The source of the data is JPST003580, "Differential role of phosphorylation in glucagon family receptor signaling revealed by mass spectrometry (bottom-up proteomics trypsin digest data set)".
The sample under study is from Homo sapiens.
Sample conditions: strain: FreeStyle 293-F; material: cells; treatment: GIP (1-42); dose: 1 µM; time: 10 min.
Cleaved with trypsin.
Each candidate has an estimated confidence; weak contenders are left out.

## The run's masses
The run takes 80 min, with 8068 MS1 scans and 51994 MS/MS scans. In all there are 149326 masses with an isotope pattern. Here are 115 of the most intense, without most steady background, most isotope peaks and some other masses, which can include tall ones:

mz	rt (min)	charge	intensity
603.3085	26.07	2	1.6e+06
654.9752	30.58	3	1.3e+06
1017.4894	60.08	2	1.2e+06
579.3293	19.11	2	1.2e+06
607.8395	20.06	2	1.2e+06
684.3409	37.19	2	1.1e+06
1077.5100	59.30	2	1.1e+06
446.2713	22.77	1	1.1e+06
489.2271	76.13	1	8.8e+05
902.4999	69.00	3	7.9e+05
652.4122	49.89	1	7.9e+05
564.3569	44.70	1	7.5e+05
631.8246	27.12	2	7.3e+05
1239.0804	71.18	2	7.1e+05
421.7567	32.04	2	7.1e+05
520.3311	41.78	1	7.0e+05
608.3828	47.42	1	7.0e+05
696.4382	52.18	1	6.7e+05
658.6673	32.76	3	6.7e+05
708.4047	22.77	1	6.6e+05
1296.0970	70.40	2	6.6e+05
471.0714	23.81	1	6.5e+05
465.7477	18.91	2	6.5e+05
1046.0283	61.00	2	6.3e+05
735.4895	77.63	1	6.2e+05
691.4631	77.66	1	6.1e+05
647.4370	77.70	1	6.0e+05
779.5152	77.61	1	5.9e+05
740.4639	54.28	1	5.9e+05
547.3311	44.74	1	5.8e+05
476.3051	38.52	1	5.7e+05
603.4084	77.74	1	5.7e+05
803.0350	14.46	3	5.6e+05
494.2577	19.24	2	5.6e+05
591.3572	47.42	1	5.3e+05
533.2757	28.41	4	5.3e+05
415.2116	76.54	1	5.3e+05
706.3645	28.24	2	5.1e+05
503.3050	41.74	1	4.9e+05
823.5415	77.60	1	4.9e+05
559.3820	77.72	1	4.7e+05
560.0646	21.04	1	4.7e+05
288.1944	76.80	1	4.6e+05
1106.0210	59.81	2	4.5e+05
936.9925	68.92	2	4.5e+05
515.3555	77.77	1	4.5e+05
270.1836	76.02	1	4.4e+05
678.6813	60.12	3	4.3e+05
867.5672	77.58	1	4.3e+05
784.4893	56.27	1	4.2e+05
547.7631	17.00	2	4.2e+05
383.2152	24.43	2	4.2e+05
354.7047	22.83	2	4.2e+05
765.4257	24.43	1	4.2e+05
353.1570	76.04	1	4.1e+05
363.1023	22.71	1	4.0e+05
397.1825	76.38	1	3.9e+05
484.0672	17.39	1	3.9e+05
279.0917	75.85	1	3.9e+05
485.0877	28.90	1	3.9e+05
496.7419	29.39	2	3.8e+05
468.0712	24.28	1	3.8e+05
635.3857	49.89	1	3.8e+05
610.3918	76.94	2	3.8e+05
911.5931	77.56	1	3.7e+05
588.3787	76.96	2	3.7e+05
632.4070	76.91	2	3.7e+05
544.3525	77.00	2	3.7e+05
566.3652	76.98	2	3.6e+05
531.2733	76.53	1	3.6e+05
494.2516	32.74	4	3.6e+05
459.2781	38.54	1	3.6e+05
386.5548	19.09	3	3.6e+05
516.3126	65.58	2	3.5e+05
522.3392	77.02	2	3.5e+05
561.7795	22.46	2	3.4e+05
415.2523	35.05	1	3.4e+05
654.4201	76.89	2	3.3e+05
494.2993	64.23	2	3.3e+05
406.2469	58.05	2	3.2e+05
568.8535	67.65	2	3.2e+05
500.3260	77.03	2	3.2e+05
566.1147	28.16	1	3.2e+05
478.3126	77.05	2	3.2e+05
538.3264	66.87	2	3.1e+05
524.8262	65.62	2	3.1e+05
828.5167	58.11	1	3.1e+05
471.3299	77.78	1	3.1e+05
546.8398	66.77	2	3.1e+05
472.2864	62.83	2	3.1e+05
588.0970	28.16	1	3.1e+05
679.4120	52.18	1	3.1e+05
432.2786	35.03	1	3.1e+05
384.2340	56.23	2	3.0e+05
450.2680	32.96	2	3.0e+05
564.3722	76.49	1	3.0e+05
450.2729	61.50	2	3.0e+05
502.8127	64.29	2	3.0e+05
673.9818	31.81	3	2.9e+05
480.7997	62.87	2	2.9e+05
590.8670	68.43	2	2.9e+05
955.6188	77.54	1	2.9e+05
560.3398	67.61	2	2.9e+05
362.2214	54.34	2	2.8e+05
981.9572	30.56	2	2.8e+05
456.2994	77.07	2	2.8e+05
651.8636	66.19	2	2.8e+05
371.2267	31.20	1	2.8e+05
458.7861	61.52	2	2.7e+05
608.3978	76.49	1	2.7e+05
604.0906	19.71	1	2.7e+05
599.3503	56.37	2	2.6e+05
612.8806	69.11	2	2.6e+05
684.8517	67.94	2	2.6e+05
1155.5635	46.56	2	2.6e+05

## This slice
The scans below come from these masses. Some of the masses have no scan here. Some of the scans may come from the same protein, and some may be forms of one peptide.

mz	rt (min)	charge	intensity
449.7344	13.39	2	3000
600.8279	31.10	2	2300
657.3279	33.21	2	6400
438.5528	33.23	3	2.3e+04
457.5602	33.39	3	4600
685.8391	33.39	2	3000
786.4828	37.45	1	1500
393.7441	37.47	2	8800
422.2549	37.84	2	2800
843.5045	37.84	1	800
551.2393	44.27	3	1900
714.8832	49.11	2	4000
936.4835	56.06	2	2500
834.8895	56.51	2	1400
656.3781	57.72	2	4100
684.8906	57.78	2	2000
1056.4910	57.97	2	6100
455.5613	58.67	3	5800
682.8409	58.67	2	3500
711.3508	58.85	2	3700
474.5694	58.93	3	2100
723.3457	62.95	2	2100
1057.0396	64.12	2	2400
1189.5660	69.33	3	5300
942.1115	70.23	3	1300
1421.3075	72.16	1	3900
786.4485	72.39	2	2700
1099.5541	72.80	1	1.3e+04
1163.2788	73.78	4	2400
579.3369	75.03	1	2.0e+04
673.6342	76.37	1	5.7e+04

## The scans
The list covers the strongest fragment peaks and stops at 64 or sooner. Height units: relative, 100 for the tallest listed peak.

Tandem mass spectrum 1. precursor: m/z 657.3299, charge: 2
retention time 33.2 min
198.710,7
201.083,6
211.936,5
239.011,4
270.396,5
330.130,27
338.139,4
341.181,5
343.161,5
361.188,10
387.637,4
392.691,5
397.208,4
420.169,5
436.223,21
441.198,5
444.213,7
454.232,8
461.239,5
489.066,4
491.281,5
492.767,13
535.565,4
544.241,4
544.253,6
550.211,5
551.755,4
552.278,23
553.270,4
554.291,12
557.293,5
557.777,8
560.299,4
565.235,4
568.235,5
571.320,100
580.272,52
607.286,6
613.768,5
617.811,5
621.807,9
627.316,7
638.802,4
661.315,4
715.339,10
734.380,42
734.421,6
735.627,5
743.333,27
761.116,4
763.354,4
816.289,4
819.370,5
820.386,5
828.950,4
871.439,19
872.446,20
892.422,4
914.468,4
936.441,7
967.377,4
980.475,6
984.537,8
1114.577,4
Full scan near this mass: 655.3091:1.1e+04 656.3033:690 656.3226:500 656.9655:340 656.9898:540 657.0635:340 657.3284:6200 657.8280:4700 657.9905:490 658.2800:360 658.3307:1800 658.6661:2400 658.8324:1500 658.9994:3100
Peak annotations: y3 +GER 361.19 | y5 +PL 571.32 | y6 +Y 734.38 | y7 +H 871.44 | y7^2 436.22 | y8 +L 984.54 | y8^2 492.77 | y9^2 +E 557.29 | y10^2 +E 621.81 | b2 +AE 201.08 | b3 +E 330.13 | b5 +LH 580.27 | b6 +Y 743.33 | y5-NH3 554.29 | a5 552.28 | a6 715.34 | PLGE internal 397.21 | y7 M+1 872.45
What it could be: {"AEELHYPLGER": "99%"}
Source protein: Reticulocalbin-2 (RCN2, Q14257)

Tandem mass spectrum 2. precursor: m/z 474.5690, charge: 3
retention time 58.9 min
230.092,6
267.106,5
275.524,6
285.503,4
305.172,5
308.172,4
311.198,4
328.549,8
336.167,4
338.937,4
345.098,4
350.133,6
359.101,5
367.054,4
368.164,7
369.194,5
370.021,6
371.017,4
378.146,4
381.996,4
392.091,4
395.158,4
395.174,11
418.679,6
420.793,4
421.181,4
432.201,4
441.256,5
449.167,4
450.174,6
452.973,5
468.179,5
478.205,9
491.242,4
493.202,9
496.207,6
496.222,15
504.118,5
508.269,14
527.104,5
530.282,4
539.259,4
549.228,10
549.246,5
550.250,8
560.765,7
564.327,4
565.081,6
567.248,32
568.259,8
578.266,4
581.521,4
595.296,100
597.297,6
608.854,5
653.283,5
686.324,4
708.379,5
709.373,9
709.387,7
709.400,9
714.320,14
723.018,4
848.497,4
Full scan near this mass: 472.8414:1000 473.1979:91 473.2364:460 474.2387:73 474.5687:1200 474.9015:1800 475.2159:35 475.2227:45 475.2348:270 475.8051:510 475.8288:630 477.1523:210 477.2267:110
Peak annotations: y3 +WFR 508.27 | y4 +S 595.30 | y5 +L 708.38 | b3 +(+57.02)-AHE 395.17 | b4 +T 496.22 | b5 +A 567.25 | b6 +F 714.32 | y3-NH3 491.24 | y4-NH3 578.27 | b4-H2O 478.21 | b5-H2O 549.25 | a5 539.26 | a6 686.32 | HE internal 267.11
What it could be: {"(+57.02)-AHETAFLSWFR": "70%", "something unlisted": "30%"}
Source protein: Transmembrane protein 160 (TMEM160, Q9NX00), if the peptide is right

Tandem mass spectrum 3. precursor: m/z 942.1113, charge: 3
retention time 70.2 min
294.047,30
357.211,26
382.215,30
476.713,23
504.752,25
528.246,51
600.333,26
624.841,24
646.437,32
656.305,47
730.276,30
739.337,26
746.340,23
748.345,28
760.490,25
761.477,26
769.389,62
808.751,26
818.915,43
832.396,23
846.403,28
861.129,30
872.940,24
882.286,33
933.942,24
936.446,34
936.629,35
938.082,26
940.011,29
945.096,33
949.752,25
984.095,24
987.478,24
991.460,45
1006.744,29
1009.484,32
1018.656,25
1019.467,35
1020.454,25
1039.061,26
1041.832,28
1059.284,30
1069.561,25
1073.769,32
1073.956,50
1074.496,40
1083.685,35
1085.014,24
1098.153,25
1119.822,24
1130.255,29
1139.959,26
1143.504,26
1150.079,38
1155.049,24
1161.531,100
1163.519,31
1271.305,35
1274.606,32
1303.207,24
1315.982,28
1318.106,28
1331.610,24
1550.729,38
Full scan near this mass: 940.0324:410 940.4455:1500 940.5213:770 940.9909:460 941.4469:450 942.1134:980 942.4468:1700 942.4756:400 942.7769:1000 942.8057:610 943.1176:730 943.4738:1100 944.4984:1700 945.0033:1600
Peak annotations: y4 528.25 | y5 +Q 656.31 | y6 +I 769.39 | y7 +W(+31.99) 987.48 | y8 +S 1074.50 | y9 +S 1161.53 | y10 +L 1274.61 | y17^2 1019.47 | b3 +KID 357.21 | b9 991.46 | b14 1550.73 | b15^2 +L 832.40 | b19^2 1085.01 | y9-H2O 1143.50 | precursor-NH3^3 936.45
What it could be: {"KIDLDSDGFLTESELSSW(+31.99)IQM(+15.99)SFK": "40%", "something unlisted": "60%"}
Source protein: Reticulocalbin-2 (RCN2, Q14257), if the peptide is right

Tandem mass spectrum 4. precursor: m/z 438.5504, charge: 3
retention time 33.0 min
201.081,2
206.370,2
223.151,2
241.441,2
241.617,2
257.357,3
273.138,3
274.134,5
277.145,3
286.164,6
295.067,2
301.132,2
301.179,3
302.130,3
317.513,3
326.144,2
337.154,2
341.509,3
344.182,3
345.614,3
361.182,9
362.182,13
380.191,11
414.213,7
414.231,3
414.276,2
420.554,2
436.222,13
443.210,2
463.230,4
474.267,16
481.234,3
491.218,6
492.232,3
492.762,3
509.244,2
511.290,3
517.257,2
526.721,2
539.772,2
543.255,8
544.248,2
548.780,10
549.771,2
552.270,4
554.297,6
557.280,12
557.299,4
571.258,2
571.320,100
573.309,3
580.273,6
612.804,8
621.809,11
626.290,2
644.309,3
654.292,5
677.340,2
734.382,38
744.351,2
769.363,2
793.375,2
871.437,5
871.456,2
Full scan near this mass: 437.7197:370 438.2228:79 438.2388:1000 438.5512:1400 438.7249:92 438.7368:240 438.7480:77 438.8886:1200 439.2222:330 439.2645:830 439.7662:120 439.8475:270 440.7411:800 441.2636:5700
Same neutral mass as scan 1, in a different charge state and at about the same time. The peaks in common include that scan's y3, y5, y6, y7, y7^2, y8^2, y9^2 and y10^2.
Peak annotations: y3 +GER 361.18 | y4 +L 474.27 | y5 +P 571.32 | y5^2 286.16 | y6 +Y 734.38 | y7 +H 871.44 | y7^2 436.22 | y8^2 +L 492.76 | y9^2 +E 557.28 | y10^2 +E 621.81 | b4 443.21 | b5 +H 580.27 | y5-NH3 554.30 | y9-NH3^2 548.78 | y10-H2O^2 612.80 | a3 302.13 | ELH-H2O internal 362.18 | ELH internal 380.19 | LHY internal 414.21 | ELHY internal 543.26
What it could be: {"AEELHYPLGER": "99%"}
Source protein: Reticulocalbin-2 (RCN2, Q14257)

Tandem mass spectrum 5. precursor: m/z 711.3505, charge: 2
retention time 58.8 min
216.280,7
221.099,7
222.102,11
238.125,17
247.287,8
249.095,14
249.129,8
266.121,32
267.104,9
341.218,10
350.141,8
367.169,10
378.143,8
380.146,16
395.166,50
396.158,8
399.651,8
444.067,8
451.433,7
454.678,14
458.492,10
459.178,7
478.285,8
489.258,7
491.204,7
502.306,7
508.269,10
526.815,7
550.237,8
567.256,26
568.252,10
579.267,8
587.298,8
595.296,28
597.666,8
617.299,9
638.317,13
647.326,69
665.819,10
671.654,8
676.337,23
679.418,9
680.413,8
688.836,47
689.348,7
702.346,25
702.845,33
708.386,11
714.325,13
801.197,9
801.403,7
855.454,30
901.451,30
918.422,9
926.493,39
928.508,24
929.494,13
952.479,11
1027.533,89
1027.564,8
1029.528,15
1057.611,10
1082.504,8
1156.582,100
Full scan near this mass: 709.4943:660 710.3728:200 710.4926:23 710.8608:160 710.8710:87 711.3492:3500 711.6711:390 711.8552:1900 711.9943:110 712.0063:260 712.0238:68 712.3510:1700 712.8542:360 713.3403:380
Peak annotations: y3 +WFR 508.27 | y4 +S 595.30 | y5 +L 708.39 | y6 +F 855.45 | y7 +A 926.49 | y8 +T 1027.53 | y9 +E 1156.58 | y10^2 +H 647.33 | b3 +(+57.02)-AHE 395.17 | b5 +TA 567.26 | b6 +F 714.33 | y10-H2O^2 638.32 | b9-H2O 1082.50 | a3 367.17 | precursor-H2O^2 702.35 | precursor-NH3^2 702.85
What it could be: {"(+57.02)-AHETAFLSWFR": "85%", "something unlisted": "15%"}
Source protein: Transmembrane protein 160 (TMEM160, Q9NX00)

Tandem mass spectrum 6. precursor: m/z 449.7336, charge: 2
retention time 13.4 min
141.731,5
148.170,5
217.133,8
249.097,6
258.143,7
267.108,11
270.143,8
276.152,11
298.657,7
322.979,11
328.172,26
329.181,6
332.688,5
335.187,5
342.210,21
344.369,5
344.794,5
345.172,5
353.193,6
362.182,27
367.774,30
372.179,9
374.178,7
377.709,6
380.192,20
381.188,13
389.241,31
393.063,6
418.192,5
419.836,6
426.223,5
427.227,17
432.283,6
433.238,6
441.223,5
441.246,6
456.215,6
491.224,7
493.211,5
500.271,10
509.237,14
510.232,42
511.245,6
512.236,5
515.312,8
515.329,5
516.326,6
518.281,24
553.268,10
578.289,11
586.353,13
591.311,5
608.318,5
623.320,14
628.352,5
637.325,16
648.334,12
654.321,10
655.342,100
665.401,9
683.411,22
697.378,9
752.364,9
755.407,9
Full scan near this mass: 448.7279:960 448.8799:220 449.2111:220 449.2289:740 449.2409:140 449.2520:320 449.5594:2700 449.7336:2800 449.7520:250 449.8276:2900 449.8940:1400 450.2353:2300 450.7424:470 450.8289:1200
Peak annotations: y2 +EK 276.15 | y3 +L 389.24 | y4 +E 518.28 | y5 +H 655.34 | y5^2 328.17 | y6^2 +V 377.71 | b3 +(+57.02)-SVH 381.19 | b4 +E 510.23 | b5 +L 623.32 | b6 +E 752.36 | y2-H2O 258.14 | y4-H2O 500.27 | y5-H2O 637.33 | a3 353.19 | precursor-NH3^2 441.22 | HE-H2O internal 249.10 | HE internal 267.11 | HEL-H2O internal 362.18 | ELE internal 372.18 | HEL internal 380.19 | HELE internal 509.24
What it could be: {"(+57.02)-SVHELEK": "90%"}
Source protein: Myosin-9 (MYH9, P35579)

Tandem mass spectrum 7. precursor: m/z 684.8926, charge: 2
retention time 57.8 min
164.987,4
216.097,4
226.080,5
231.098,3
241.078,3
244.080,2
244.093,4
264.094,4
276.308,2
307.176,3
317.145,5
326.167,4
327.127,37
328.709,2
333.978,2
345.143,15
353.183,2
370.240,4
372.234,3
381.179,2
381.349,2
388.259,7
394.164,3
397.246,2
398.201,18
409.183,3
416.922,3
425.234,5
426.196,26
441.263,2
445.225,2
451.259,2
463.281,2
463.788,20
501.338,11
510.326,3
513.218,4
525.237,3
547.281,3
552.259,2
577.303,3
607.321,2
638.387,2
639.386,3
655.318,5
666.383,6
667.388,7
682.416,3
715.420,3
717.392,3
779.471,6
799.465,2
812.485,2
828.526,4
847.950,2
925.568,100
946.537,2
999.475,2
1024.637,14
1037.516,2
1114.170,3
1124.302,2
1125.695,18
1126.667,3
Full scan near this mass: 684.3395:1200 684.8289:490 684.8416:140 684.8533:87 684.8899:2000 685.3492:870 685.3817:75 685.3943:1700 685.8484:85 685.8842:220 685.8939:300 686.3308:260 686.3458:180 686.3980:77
Peak annotations: y3 +QIK 388.26 | y4 +L 501.34 | y7 +LDV 828.53 | y8 +P 925.57 | y8^2 463.28 | y9 +V 1024.64 | y10 +T 1125.70 | b2 +(+57.02)-GE 244.09 | b3 +T 345.14 | b2-H2O 226.08 | b3-H2O 327.13 | b4-H2O 426.20 | a2 216.10 | a3 317.15 | ET internal 231.10 | PLDVLQ internal 666.38
What it could be: {"(+57.02)-GETVPLDVLQIK": "70%", "something unlisted": "30%"}
Source protein: Acylglycerol kinase, mitochondrial (AGK, Q53H12), if the peptide is right

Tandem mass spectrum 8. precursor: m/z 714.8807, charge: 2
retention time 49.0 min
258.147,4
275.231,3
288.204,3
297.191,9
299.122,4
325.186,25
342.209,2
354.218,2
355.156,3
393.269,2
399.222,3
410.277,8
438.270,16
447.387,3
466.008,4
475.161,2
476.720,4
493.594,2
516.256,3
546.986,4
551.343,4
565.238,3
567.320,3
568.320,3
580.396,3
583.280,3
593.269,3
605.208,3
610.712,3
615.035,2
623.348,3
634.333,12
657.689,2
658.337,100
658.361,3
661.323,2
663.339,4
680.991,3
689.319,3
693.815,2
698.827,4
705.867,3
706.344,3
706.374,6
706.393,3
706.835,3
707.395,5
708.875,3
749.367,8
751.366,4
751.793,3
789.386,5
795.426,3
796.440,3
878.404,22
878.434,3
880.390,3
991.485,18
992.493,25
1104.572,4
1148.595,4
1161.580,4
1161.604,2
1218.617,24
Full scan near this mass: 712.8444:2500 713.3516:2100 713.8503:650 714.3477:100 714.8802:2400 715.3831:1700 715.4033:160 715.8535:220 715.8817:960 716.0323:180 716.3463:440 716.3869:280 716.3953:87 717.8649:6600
Peak annotations: y2 +LR 288.20 | y5 +SC(+57.02)V 634.33 | y6 +D 749.37 | y7 +E 878.40 | y8 +I 991.49 | y9 +I 1104.57 | y10 +G 1161.60 | y11 +G 1218.62 | y12^2 +P 658.34 | b4 325.19 | b5 +I 438.27 | b8 +IED 795.43 | a4 297.19 | a5 410.28 | precursor-H2O^2 705.87 | precursor-NH3^2 706.37
What it could be: {"IPGGIIEDSC(+57.02)VLR": "99%"}
Source protein: T-complex protein 1 subunit gamma (CCT3, P49368)

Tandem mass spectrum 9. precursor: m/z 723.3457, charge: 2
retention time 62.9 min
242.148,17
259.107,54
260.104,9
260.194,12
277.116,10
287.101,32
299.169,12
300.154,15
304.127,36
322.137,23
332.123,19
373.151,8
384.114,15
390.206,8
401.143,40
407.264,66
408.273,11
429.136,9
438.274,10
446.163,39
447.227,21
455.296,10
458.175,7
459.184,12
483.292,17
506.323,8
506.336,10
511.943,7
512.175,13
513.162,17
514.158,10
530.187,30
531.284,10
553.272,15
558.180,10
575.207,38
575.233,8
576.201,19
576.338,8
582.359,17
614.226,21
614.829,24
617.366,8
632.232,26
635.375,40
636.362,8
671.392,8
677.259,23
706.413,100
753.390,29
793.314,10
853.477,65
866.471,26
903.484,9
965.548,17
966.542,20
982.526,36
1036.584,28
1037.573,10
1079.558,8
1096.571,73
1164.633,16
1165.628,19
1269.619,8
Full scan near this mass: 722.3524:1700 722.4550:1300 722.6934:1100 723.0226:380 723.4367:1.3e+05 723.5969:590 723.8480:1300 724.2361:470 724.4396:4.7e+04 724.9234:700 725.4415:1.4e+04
Peak annotations: y2 +LK 260.19 | y3 +F 407.26 | y4 +V 506.34 | y5 +E 635.38 | y6 +A 706.41 | y7 +F 853.48 | y8 +E 982.53 | y9 +N 1096.57 | y5-H2O 617.37 | y9-NH3 1079.56 | b2-H2O 332.12 | b3-H2O 446.16 | b4-H2O 575.21 | b4-NH3 576.20 | b6-H2O 793.31 | a2 322.14 | EF-H2O internal 259.11 | EF internal 277.12 | AEV internal 300.15 | FAEV internal 447.23
What it could be: {"E(+57.02)YNEFAEVFLK": "40%", "(+57.02)-EYNEFAEVFLK": "10%", "something unlisted": "50%"}
Same sequence; the site is what is uncertain.
Source protein: Importin-7 (IPO7, O95373), if the peptide is right

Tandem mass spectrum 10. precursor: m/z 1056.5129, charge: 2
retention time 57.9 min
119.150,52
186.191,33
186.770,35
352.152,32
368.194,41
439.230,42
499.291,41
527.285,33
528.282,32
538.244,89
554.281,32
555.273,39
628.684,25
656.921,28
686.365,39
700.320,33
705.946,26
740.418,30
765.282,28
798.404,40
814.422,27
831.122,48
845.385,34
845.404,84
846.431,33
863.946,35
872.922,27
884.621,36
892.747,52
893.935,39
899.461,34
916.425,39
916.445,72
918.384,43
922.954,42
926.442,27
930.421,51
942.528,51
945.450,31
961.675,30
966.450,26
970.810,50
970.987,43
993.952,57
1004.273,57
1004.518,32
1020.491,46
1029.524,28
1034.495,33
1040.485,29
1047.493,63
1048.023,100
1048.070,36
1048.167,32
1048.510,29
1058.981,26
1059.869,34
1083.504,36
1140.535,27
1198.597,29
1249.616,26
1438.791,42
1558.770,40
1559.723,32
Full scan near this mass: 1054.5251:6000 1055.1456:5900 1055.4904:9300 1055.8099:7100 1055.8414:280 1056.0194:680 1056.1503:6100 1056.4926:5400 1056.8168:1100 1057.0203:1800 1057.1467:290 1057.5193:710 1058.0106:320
Peak annotations: y7 845.40 | y9 +TH 1083.50 | y13 1558.77 | y14^2 +W 872.92 | y16^2 +PV 970.99 | b3 +(+57.02)-NPV 368.19 | b4 +W 554.28 | b6 +YQ 845.39 | b7 +A 916.43 | b8 +L 1029.52 | b5-NH3 700.32 | b10-H2O 1249.62 | precursor-H2O^2 1047.49 | precursor-NH3^2 1048.02
What it could be: {"(+57.02)-NPVWYQALTHGLNEEQR": "35%", "something unlisted": "65%"}
Source protein: Importin-7 (IPO7, O95373), if the peptide is right

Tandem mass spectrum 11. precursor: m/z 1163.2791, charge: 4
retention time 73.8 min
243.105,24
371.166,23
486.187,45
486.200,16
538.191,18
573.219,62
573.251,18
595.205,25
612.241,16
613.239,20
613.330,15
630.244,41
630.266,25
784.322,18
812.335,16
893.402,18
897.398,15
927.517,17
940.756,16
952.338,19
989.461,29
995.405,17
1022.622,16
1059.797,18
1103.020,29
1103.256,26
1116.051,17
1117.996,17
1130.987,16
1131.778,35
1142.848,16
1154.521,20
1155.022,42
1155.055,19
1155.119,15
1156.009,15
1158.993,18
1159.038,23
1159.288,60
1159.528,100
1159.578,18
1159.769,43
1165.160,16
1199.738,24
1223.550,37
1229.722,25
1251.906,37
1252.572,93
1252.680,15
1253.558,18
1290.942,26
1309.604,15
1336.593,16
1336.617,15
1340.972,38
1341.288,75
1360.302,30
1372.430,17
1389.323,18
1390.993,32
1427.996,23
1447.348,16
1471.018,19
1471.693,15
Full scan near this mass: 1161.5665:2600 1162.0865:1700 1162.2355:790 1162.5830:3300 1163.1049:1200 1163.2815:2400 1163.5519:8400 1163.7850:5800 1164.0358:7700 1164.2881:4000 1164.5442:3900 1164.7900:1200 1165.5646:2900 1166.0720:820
Peak annotations: y31^3 1251.91 | y34^3 +PGL 1340.97 | b2 +(+57.02)-AN 243.11 | b3 +Q 371.17 | b4 +D 486.20 | b5 +S 573.22 | b6 +G 630.24 | b8 +PG 784.32 | b9 +L 897.40 | b6-H2O 612.24 | b21-H2O^2 1154.52 | b21-NH3^2 1155.02 | precursor-NH3^4 1159.04 | precursor-NH3^4 M+1 1159.29
What it could be: {"(+57.02)-ANQDSGPGLSLEEFIAFEHPEEVDYMTEFVIQEALEEHDK": "40%", "something unlisted": "60%"}
Source protein: Reticulocalbin-2 (RCN2, Q14257), if the peptide is right

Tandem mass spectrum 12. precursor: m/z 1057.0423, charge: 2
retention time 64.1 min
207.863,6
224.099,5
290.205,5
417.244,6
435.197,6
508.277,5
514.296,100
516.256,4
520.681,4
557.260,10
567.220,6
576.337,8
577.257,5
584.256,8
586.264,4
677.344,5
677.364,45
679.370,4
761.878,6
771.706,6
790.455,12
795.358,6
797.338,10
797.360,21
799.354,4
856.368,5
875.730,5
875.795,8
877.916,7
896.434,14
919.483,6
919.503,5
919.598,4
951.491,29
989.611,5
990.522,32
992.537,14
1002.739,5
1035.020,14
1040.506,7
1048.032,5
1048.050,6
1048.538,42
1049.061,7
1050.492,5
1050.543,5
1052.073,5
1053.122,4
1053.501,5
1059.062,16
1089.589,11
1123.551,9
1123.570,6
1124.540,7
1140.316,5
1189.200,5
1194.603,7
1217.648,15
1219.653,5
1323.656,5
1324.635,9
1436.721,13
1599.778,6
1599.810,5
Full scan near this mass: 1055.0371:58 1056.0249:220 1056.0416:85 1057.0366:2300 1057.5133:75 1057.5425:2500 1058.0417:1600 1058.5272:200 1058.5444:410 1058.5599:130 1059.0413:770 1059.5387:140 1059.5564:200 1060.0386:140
Peak annotations: nothing assigned
What it could be: unassigned

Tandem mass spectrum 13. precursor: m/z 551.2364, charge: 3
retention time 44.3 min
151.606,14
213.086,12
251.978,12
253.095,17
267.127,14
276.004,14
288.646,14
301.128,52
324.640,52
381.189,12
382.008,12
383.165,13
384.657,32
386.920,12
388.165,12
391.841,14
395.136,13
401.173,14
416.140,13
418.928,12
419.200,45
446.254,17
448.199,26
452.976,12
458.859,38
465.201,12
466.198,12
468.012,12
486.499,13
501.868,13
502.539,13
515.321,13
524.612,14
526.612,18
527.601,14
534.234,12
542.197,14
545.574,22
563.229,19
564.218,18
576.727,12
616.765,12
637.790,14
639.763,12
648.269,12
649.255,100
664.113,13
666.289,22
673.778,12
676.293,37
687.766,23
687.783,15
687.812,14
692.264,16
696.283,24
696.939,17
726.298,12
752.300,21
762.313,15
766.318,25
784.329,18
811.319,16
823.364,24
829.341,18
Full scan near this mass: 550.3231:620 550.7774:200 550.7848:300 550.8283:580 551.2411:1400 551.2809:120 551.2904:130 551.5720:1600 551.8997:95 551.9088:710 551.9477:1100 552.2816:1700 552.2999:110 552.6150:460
Peak annotations: y5 676.29 | y6 +F 823.36 | b5 666.29 | b6 +Y 829.34 | b10^2 696.28 | b3-NH3 419.20 | b4-NH3 534.23 | b4-H2O^2 267.13 | b5-H2O 648.27 | b5-NH3 649.26 | b5-H2O^2 324.64 | b10-NH3^2 687.77 | b11-NH3^2 752.30 | precursor-NH3^3 545.57 | FYH internal 448.20
What it could be: {"(+57.02)-QLHDDYFYHDEL": "20%", "QLH(+57.02)DDYFYHDEL": "15%", "something unlisted": "65%"}
Same sequence; the site is what is uncertain.
Source protein: Reticulocalbin-2 (RCN2, Q14257), if the peptide is right

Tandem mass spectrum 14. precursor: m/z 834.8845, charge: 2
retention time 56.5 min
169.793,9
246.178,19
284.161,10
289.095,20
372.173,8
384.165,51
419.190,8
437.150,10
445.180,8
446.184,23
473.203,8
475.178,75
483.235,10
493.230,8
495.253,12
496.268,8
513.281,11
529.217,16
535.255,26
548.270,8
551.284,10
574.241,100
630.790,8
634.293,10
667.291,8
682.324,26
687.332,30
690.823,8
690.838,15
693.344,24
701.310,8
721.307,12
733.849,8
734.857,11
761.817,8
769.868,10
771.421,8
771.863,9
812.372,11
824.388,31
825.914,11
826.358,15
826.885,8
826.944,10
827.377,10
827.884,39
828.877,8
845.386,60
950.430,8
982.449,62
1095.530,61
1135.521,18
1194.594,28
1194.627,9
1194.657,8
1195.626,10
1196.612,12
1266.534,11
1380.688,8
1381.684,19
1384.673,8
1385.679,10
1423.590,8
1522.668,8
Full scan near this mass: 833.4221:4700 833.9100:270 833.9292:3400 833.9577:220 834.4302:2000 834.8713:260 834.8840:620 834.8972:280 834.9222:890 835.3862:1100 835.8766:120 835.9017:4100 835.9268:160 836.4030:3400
Peak annotations: y2 +VK 246.18 | y4 +C(+57.02)E 535.26 | y5 +F 682.32 | y6 +Y 845.39 | y7 +H 982.45 | y8 +L 1095.53 | y8^2 548.27 | y9 +V 1194.59 | y10 +W 1380.69 | y10^2 690.84 | b2 +(+57.02)-AC(+57.02) 289.10 | b3 +W 475.18 | b4 +V 574.24 | b5 +L 687.33 | b6 +H 824.39 | b10 1423.59 | b11 +V 1522.67 | y6-H2O 827.38 | precursor-NH3^2 826.36 | FC(+57.02)E internal 437.15 | C(+57.02)WV internal 446.18 | VLHY internal 513.28
What it could be: {"(+57.02)-AC(+57.02)WVLHYFC(+57.02)EVK": "90%"}
Source protein: Importin-7 (IPO7, O95373)

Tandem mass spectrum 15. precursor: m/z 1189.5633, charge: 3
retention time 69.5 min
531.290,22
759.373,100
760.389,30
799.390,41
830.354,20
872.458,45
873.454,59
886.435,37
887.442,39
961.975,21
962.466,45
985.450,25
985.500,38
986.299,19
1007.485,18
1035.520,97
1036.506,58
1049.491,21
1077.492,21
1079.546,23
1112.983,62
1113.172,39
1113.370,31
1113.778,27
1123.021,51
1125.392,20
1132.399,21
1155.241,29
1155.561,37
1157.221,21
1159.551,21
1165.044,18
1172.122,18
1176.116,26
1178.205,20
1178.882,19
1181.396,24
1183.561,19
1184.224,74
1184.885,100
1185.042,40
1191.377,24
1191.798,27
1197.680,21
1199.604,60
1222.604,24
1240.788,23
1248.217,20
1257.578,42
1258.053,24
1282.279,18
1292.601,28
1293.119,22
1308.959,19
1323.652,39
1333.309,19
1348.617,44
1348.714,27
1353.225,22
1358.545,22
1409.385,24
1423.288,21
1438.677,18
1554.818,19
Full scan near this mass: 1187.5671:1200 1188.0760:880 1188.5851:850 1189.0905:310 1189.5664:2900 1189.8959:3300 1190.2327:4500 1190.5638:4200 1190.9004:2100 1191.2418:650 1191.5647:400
Peak annotations: y4 531.29 | y6 +NN 759.37 | y7 +I 872.46 | y8 +Y 1035.52 | y12^2 799.39 | y15^2 +PEV 961.98 | b8 886.44 | b9 +V 985.50 | b11 +DV 1199.60 | precursor-H2O^3 1183.56 | b8 M+1 887.44
What it could be: {"TPEVTC(+57.02)VVVDVSQDDPEVQFTWYINNEQVR": "85%", "something unlisted": "15%"}

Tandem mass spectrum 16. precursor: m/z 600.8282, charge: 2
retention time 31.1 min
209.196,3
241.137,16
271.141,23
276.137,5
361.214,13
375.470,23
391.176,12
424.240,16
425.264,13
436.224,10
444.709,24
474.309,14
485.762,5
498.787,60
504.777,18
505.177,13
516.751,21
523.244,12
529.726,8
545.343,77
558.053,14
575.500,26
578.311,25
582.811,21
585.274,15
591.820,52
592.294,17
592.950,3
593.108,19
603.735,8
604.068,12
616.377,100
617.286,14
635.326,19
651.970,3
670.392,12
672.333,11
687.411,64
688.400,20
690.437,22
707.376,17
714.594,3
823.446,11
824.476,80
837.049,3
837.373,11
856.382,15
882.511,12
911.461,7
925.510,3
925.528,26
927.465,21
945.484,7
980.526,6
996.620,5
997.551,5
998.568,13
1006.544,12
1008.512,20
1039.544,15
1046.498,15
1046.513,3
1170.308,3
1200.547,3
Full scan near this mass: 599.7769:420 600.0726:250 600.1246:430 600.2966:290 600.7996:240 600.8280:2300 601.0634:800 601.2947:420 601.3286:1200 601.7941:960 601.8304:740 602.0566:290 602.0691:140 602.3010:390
Peak annotations: y3 +SVR 361.21 | y4 +L 474.31 | y5 +A 545.34 | y6 +A 616.38 | y7 +A 687.41 | y8 +H 824.48 | y9 +T 925.53 | y10^2 +A 498.79 | b2 +(+57.02)-FA 276.14 | b5 +THA 585.27 | b9 927.47 | y7-NH3 670.39 | b10-H2O 1008.51 | b10-H2O^2 504.78 | precursor-H2O^2 591.82
What it could be: {"(+57.02)-FATHAAALSVR": "85%", "something unlisted": "15%"}
Source protein: Splicing factor, proline- and glutamine-rich (SFPQ, P23246)

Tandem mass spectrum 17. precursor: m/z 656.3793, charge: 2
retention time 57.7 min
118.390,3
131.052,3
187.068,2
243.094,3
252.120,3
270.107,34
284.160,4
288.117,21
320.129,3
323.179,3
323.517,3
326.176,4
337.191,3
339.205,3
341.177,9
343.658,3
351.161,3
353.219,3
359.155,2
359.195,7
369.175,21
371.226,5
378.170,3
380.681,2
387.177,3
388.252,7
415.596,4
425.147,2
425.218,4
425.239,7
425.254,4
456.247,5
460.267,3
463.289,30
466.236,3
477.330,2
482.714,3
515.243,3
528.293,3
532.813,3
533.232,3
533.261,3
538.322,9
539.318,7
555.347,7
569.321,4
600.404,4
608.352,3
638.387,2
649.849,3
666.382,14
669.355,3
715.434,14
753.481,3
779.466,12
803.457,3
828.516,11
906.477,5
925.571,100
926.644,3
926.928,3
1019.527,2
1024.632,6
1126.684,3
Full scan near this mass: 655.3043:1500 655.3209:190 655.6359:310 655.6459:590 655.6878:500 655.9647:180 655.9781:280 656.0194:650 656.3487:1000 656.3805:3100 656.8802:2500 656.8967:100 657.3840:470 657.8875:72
Peak annotations: y3 +QIK 388.25 | y5 +VL 600.40 | y6 +D 715.43 | y7 +L 828.52 | y8 +P 925.57 | y8^2 463.29 | y9 +V 1024.63 | b2 +GE 187.07 | b3 +T 288.12 | b4 +V 387.18 | y3-NH3 371.23 | b3-H2O 270.11 | b4-H2O 369.18 | b5-H2O 466.24 | b9-H2O 906.48 | VPLD internal 425.24 | PLDVL internal 538.32 | PLDVLQ internal 666.38
What it could be: {"GETVPLDVLQIK": "99%"}
Source protein: Acylglycerol kinase, mitochondrial (AGK, Q53H12)

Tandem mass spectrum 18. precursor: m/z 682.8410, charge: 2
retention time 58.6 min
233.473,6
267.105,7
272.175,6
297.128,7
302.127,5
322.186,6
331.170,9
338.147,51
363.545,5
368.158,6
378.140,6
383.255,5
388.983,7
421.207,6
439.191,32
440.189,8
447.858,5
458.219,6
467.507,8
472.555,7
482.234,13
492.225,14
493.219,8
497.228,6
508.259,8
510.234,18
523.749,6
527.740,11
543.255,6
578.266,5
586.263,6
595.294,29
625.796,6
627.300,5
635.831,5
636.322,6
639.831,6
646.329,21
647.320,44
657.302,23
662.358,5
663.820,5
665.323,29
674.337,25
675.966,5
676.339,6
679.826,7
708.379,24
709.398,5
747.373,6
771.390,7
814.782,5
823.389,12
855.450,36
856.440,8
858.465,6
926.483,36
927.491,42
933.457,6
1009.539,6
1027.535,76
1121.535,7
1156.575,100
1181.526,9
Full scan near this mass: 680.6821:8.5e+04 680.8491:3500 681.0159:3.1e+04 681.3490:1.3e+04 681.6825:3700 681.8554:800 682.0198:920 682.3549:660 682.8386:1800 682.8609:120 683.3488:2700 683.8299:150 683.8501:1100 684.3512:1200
Compared with scan 5, this peptide measures about 57.02 Da lighter. The peaks in common include scan 5's y3, y4, y5, y6, y7, y8, y9 and y10^2. Shifted by that mass: scan 5's b3 to 338.15, b5 to 510.23, b6 to 657.30.
Peak annotations: y2 +FR 322.19 | y3 +W 508.26 | y4 +S 595.29 | y5 +L 708.38 | y6 +F 855.45 | y7 +A 926.48 | y8 +T 1027.54 | y9 +E 1156.58 | y10^2 +H 647.32 | b3 +AHE 338.15 | b4 +T 439.19 | b5 +A 510.23 | b6 +F 657.30 | y4-NH3 578.27 | b5-H2O 492.23 | a5 482.23 | HET internal 368.16 | y7 M+1 927.49
What it could be: {"AHETAFLSWFR": "99%"}
Source protein: Transmembrane protein 160 (TMEM160, Q9NX00)

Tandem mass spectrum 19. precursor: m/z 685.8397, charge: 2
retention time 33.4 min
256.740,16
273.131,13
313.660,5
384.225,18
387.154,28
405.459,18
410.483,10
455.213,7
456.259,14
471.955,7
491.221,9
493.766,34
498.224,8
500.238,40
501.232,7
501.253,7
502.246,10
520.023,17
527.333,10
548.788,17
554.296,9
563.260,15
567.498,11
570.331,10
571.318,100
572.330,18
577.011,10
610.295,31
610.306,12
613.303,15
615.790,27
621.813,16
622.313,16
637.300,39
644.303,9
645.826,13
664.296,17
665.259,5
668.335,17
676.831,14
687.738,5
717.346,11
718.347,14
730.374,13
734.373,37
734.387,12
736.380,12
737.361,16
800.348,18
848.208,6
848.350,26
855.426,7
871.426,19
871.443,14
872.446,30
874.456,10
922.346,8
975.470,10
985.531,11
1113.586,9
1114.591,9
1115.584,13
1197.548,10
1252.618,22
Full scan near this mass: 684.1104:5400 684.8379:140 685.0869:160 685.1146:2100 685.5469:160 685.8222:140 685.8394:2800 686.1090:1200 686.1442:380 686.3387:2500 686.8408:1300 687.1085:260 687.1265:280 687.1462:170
Compared with scan 1, this peptide measures about 57.02 Da heavier. Shared peaks include scan 1's y5, y6, y7 and y10^2. Moved by the same mass: that scan's b3 to 387.15, b5 to 637.30, b6 to 800.35.
Peak annotations: y5 571.32 | y6 +Y 734.39 | y7 +H 871.44 | y9 +EL 1113.59 | y10^2 +E 621.81 | b3 +(+57.02)-AEE 387.15 | b4 +L 500.24 | b5 +H 637.30 | b6 +Y 800.35 | y4-H2O 456.26 | y5-NH3 554.30 | y9-NH3^2 548.79 | y10-NH3^2 613.30 | precursor-H2O^2 676.83 | y10^2 M+1 622.31 | y9 M+1 1114.59
What it could be: {"(+57.02)-AEELHYPLGER": "90%"}
Source protein: Reticulocalbin-2 (RCN2, Q14257)

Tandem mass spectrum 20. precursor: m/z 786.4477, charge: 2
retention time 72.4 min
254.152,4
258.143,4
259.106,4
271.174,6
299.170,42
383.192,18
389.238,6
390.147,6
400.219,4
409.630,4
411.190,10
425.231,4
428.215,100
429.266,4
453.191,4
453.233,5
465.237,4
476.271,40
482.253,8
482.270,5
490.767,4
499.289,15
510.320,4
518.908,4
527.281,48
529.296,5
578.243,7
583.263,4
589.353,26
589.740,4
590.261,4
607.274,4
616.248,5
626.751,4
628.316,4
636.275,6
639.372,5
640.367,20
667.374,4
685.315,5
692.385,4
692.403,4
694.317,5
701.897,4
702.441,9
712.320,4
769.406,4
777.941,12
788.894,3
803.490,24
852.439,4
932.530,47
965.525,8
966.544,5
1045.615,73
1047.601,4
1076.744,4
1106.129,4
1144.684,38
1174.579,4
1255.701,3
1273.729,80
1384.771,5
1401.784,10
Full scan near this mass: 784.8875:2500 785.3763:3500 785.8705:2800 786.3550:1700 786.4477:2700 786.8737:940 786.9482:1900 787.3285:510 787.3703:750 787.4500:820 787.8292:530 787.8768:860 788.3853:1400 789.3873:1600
Peak annotations: y3 +LEK 389.24 | y4 +S 476.27 | y5 +L 589.35 | y6 +L 702.44 | y7 +T 803.49 | y8 +E 932.53 | y9 +I 1045.62 | y10 +V 1144.68 | y11 +E 1273.73 | y12 +Q 1401.78 | b2 +(+57.02)-LQ 299.17 | b3 +E 428.22 | b4 +V 527.28 | b5 +I 640.37 | b6 +E 769.41 | y2-H2O 258.14 | y12-H2O^2 692.39 | b3-NH3 411.19 | b7-H2O 852.44 | b8-H2O 965.53 | a2 271.17 | a3 400.22 | a4 499.29 | precursor-NH3^2 777.94
What it could be: {"(+57.02)-LQEVIETLLSLEK": "90%"}
Source protein: 26S proteasome non-ATPase regulatory subunit 12 (PSMD12, O00232)

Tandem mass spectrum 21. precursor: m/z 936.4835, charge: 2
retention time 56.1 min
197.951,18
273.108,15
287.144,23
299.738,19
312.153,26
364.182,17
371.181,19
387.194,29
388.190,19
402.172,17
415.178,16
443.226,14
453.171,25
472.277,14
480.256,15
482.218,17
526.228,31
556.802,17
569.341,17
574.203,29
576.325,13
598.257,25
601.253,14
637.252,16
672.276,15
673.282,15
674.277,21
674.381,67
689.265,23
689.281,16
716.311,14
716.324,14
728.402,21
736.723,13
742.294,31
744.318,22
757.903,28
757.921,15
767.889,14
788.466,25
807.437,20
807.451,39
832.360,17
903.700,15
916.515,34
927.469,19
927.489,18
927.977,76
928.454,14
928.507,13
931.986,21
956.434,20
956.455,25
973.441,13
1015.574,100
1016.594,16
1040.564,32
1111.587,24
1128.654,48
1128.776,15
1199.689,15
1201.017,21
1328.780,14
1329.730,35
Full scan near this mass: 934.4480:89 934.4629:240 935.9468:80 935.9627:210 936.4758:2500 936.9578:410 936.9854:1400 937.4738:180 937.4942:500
Peak annotations: y6 674.38 | y8 +EL 916.52 | y9 +V 1015.57 | y10 +I 1128.65 | y11 +A 1199.69 | y14^2 +GEE 757.90 | y15^2 +V 807.44 | b4 415.18 | b9 956.46 | a9 928.45 | precursor-H2O^2 927.47 | precursor-NH3^2 927.98
What it could be: {"EEVGEEAIVELVENGKK": "99%"}
Source protein: Myosin-9 (MYH9, P35579)

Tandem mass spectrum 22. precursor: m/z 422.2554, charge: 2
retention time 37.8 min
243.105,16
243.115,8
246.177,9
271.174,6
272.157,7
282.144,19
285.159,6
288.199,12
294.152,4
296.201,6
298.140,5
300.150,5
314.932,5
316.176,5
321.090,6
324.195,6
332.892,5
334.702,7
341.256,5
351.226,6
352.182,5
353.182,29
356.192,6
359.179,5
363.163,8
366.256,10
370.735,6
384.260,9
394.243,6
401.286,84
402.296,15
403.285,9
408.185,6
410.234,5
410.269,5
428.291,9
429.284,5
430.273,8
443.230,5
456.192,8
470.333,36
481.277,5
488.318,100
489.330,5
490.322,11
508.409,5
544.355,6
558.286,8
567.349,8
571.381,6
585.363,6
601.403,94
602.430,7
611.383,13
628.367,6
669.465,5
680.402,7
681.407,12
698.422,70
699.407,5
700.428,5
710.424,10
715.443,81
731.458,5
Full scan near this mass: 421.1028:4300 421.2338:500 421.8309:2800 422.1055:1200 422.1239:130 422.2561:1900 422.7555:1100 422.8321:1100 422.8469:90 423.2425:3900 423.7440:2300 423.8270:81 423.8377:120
Peak annotations: y2 +LR 288.20 | y3 +L 401.29 | y4 +S 488.32 | y5 +L 601.40 | y6 +N 715.44 | b2 +(+57.02)-AN 243.11 | b3 +L 356.19 | b4 +S 443.23 | y2-NH3 271.17 | y3-NH3 384.26 | y6-NH3 698.42
What it could be: {"(+57.02)-ANLSLLR": "90%"}
Source protein: Splicing factor, proline- and glutamine-rich (SFPQ, P23246)

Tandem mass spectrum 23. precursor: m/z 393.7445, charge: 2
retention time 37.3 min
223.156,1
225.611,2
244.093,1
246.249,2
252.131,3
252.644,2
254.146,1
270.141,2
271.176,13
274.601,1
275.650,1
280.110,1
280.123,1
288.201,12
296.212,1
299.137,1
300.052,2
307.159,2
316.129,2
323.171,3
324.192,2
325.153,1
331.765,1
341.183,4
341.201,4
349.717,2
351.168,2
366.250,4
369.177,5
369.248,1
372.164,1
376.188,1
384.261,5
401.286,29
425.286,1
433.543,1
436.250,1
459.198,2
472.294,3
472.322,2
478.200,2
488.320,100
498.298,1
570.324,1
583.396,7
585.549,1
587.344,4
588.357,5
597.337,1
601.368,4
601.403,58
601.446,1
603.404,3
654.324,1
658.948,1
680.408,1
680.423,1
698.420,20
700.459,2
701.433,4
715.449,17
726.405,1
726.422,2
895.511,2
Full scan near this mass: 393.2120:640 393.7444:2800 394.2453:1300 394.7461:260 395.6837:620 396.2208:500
Against scan 22, the neutral mass is about 57.02 Da lighter. The peaks in common include scan 22's y2, y3, y4, y5 and y6.
Peak annotations: y2 +LR 288.20 | y3 +L 401.29 | y4 +S 488.32 | y5 +L 601.40 | y6 +N 715.45 | y3-NH3 384.26 | y5-H2O 583.40 | y6-NH3 698.42 | y6-NH3^2 349.72 | b4-NH3 369.18 | a3 271.18
What it could be: {"ANLSLLR": "99%"}
Source protein: Splicing factor, proline- and glutamine-rich (SFPQ, P23246)

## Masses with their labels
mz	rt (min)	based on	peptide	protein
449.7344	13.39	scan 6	(+57.02)-SVHELEK	MYH9
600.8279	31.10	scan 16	(+57.02)-FATHAAALSVR	SFPQ
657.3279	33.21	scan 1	AEELHYPLGER	RCN2
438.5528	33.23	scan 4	AEELHYPLGER	RCN2
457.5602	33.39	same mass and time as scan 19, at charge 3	(+57.02)-AEELHYPLGER	RCN2
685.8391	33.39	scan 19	(+57.02)-AEELHYPLGER	RCN2
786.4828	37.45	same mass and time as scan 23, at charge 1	ANLSLLR	SFPQ
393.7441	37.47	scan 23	ANLSLLR	SFPQ
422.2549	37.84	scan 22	(+57.02)-ANLSLLR	SFPQ
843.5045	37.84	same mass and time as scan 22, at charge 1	(+57.02)-ANLSLLR	SFPQ
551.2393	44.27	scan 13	(+57.02)-QLHDDYFYHDEL (only a guess)	RCN2, if the peptide is right
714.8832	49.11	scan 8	IPGGIIEDSC(+57.02)VLR	CCT3
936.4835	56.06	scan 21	EEVGEEAIVELVENGKK	MYH9
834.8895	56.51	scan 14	(+57.02)-AC(+57.02)WVLHYFC(+57.02)EVK	IPO7
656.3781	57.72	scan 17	GETVPLDVLQIK	AGK
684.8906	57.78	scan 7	(+57.02)-GETVPLDVLQIK (uncertain)	AGK, if the peptide is right
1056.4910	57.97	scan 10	(+57.02)-NPVWYQALTHGLNEEQR (only a guess)	IPO7, if the peptide is right
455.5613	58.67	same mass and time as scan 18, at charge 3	AHETAFLSWFR	TMEM160
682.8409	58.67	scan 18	AHETAFLSWFR	TMEM160
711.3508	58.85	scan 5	(+57.02)-AHETAFLSWFR	TMEM160
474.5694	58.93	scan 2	(+57.02)-AHETAFLSWFR (uncertain)	TMEM160, if the peptide is right
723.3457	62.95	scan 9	E(+57.02)YNEFAEVFLK (only a guess)	IPO7, if the peptide is right
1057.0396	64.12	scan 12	unknown	-
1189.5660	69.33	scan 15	TPEVTC(+57.02)VVVDVSQDDPEVQFTWYINNEQVR	-
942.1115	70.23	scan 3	KIDLDSDGFLTESELSSW(+31.99)IQM(+15.99)SFK (only a guess)	RCN2, if the peptide is right
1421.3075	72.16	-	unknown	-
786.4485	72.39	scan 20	(+57.02)-LQEVIETLLSLEK	PSMD12
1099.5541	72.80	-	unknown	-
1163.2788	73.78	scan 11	(+57.02)-ANQDSGPGLSLEEFIAFEHPEEVDYMTEFVIQEALEEHDK (only a guess)	RCN2, if the peptide is right
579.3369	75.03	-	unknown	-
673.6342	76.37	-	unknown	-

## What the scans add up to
- Scans 6 and 21: 2 peptides of Myosin-9 (MYH9, P35579). These scans cover residues 48-64 and 1519-1525 of its 1960 residues.
- Scans 16, 22 and 23: 2 peptides of Splicing factor, proline- and glutamine-rich (SFPQ, P23246). These scans cover residues 280-286 and 366-376 of its 707 residues.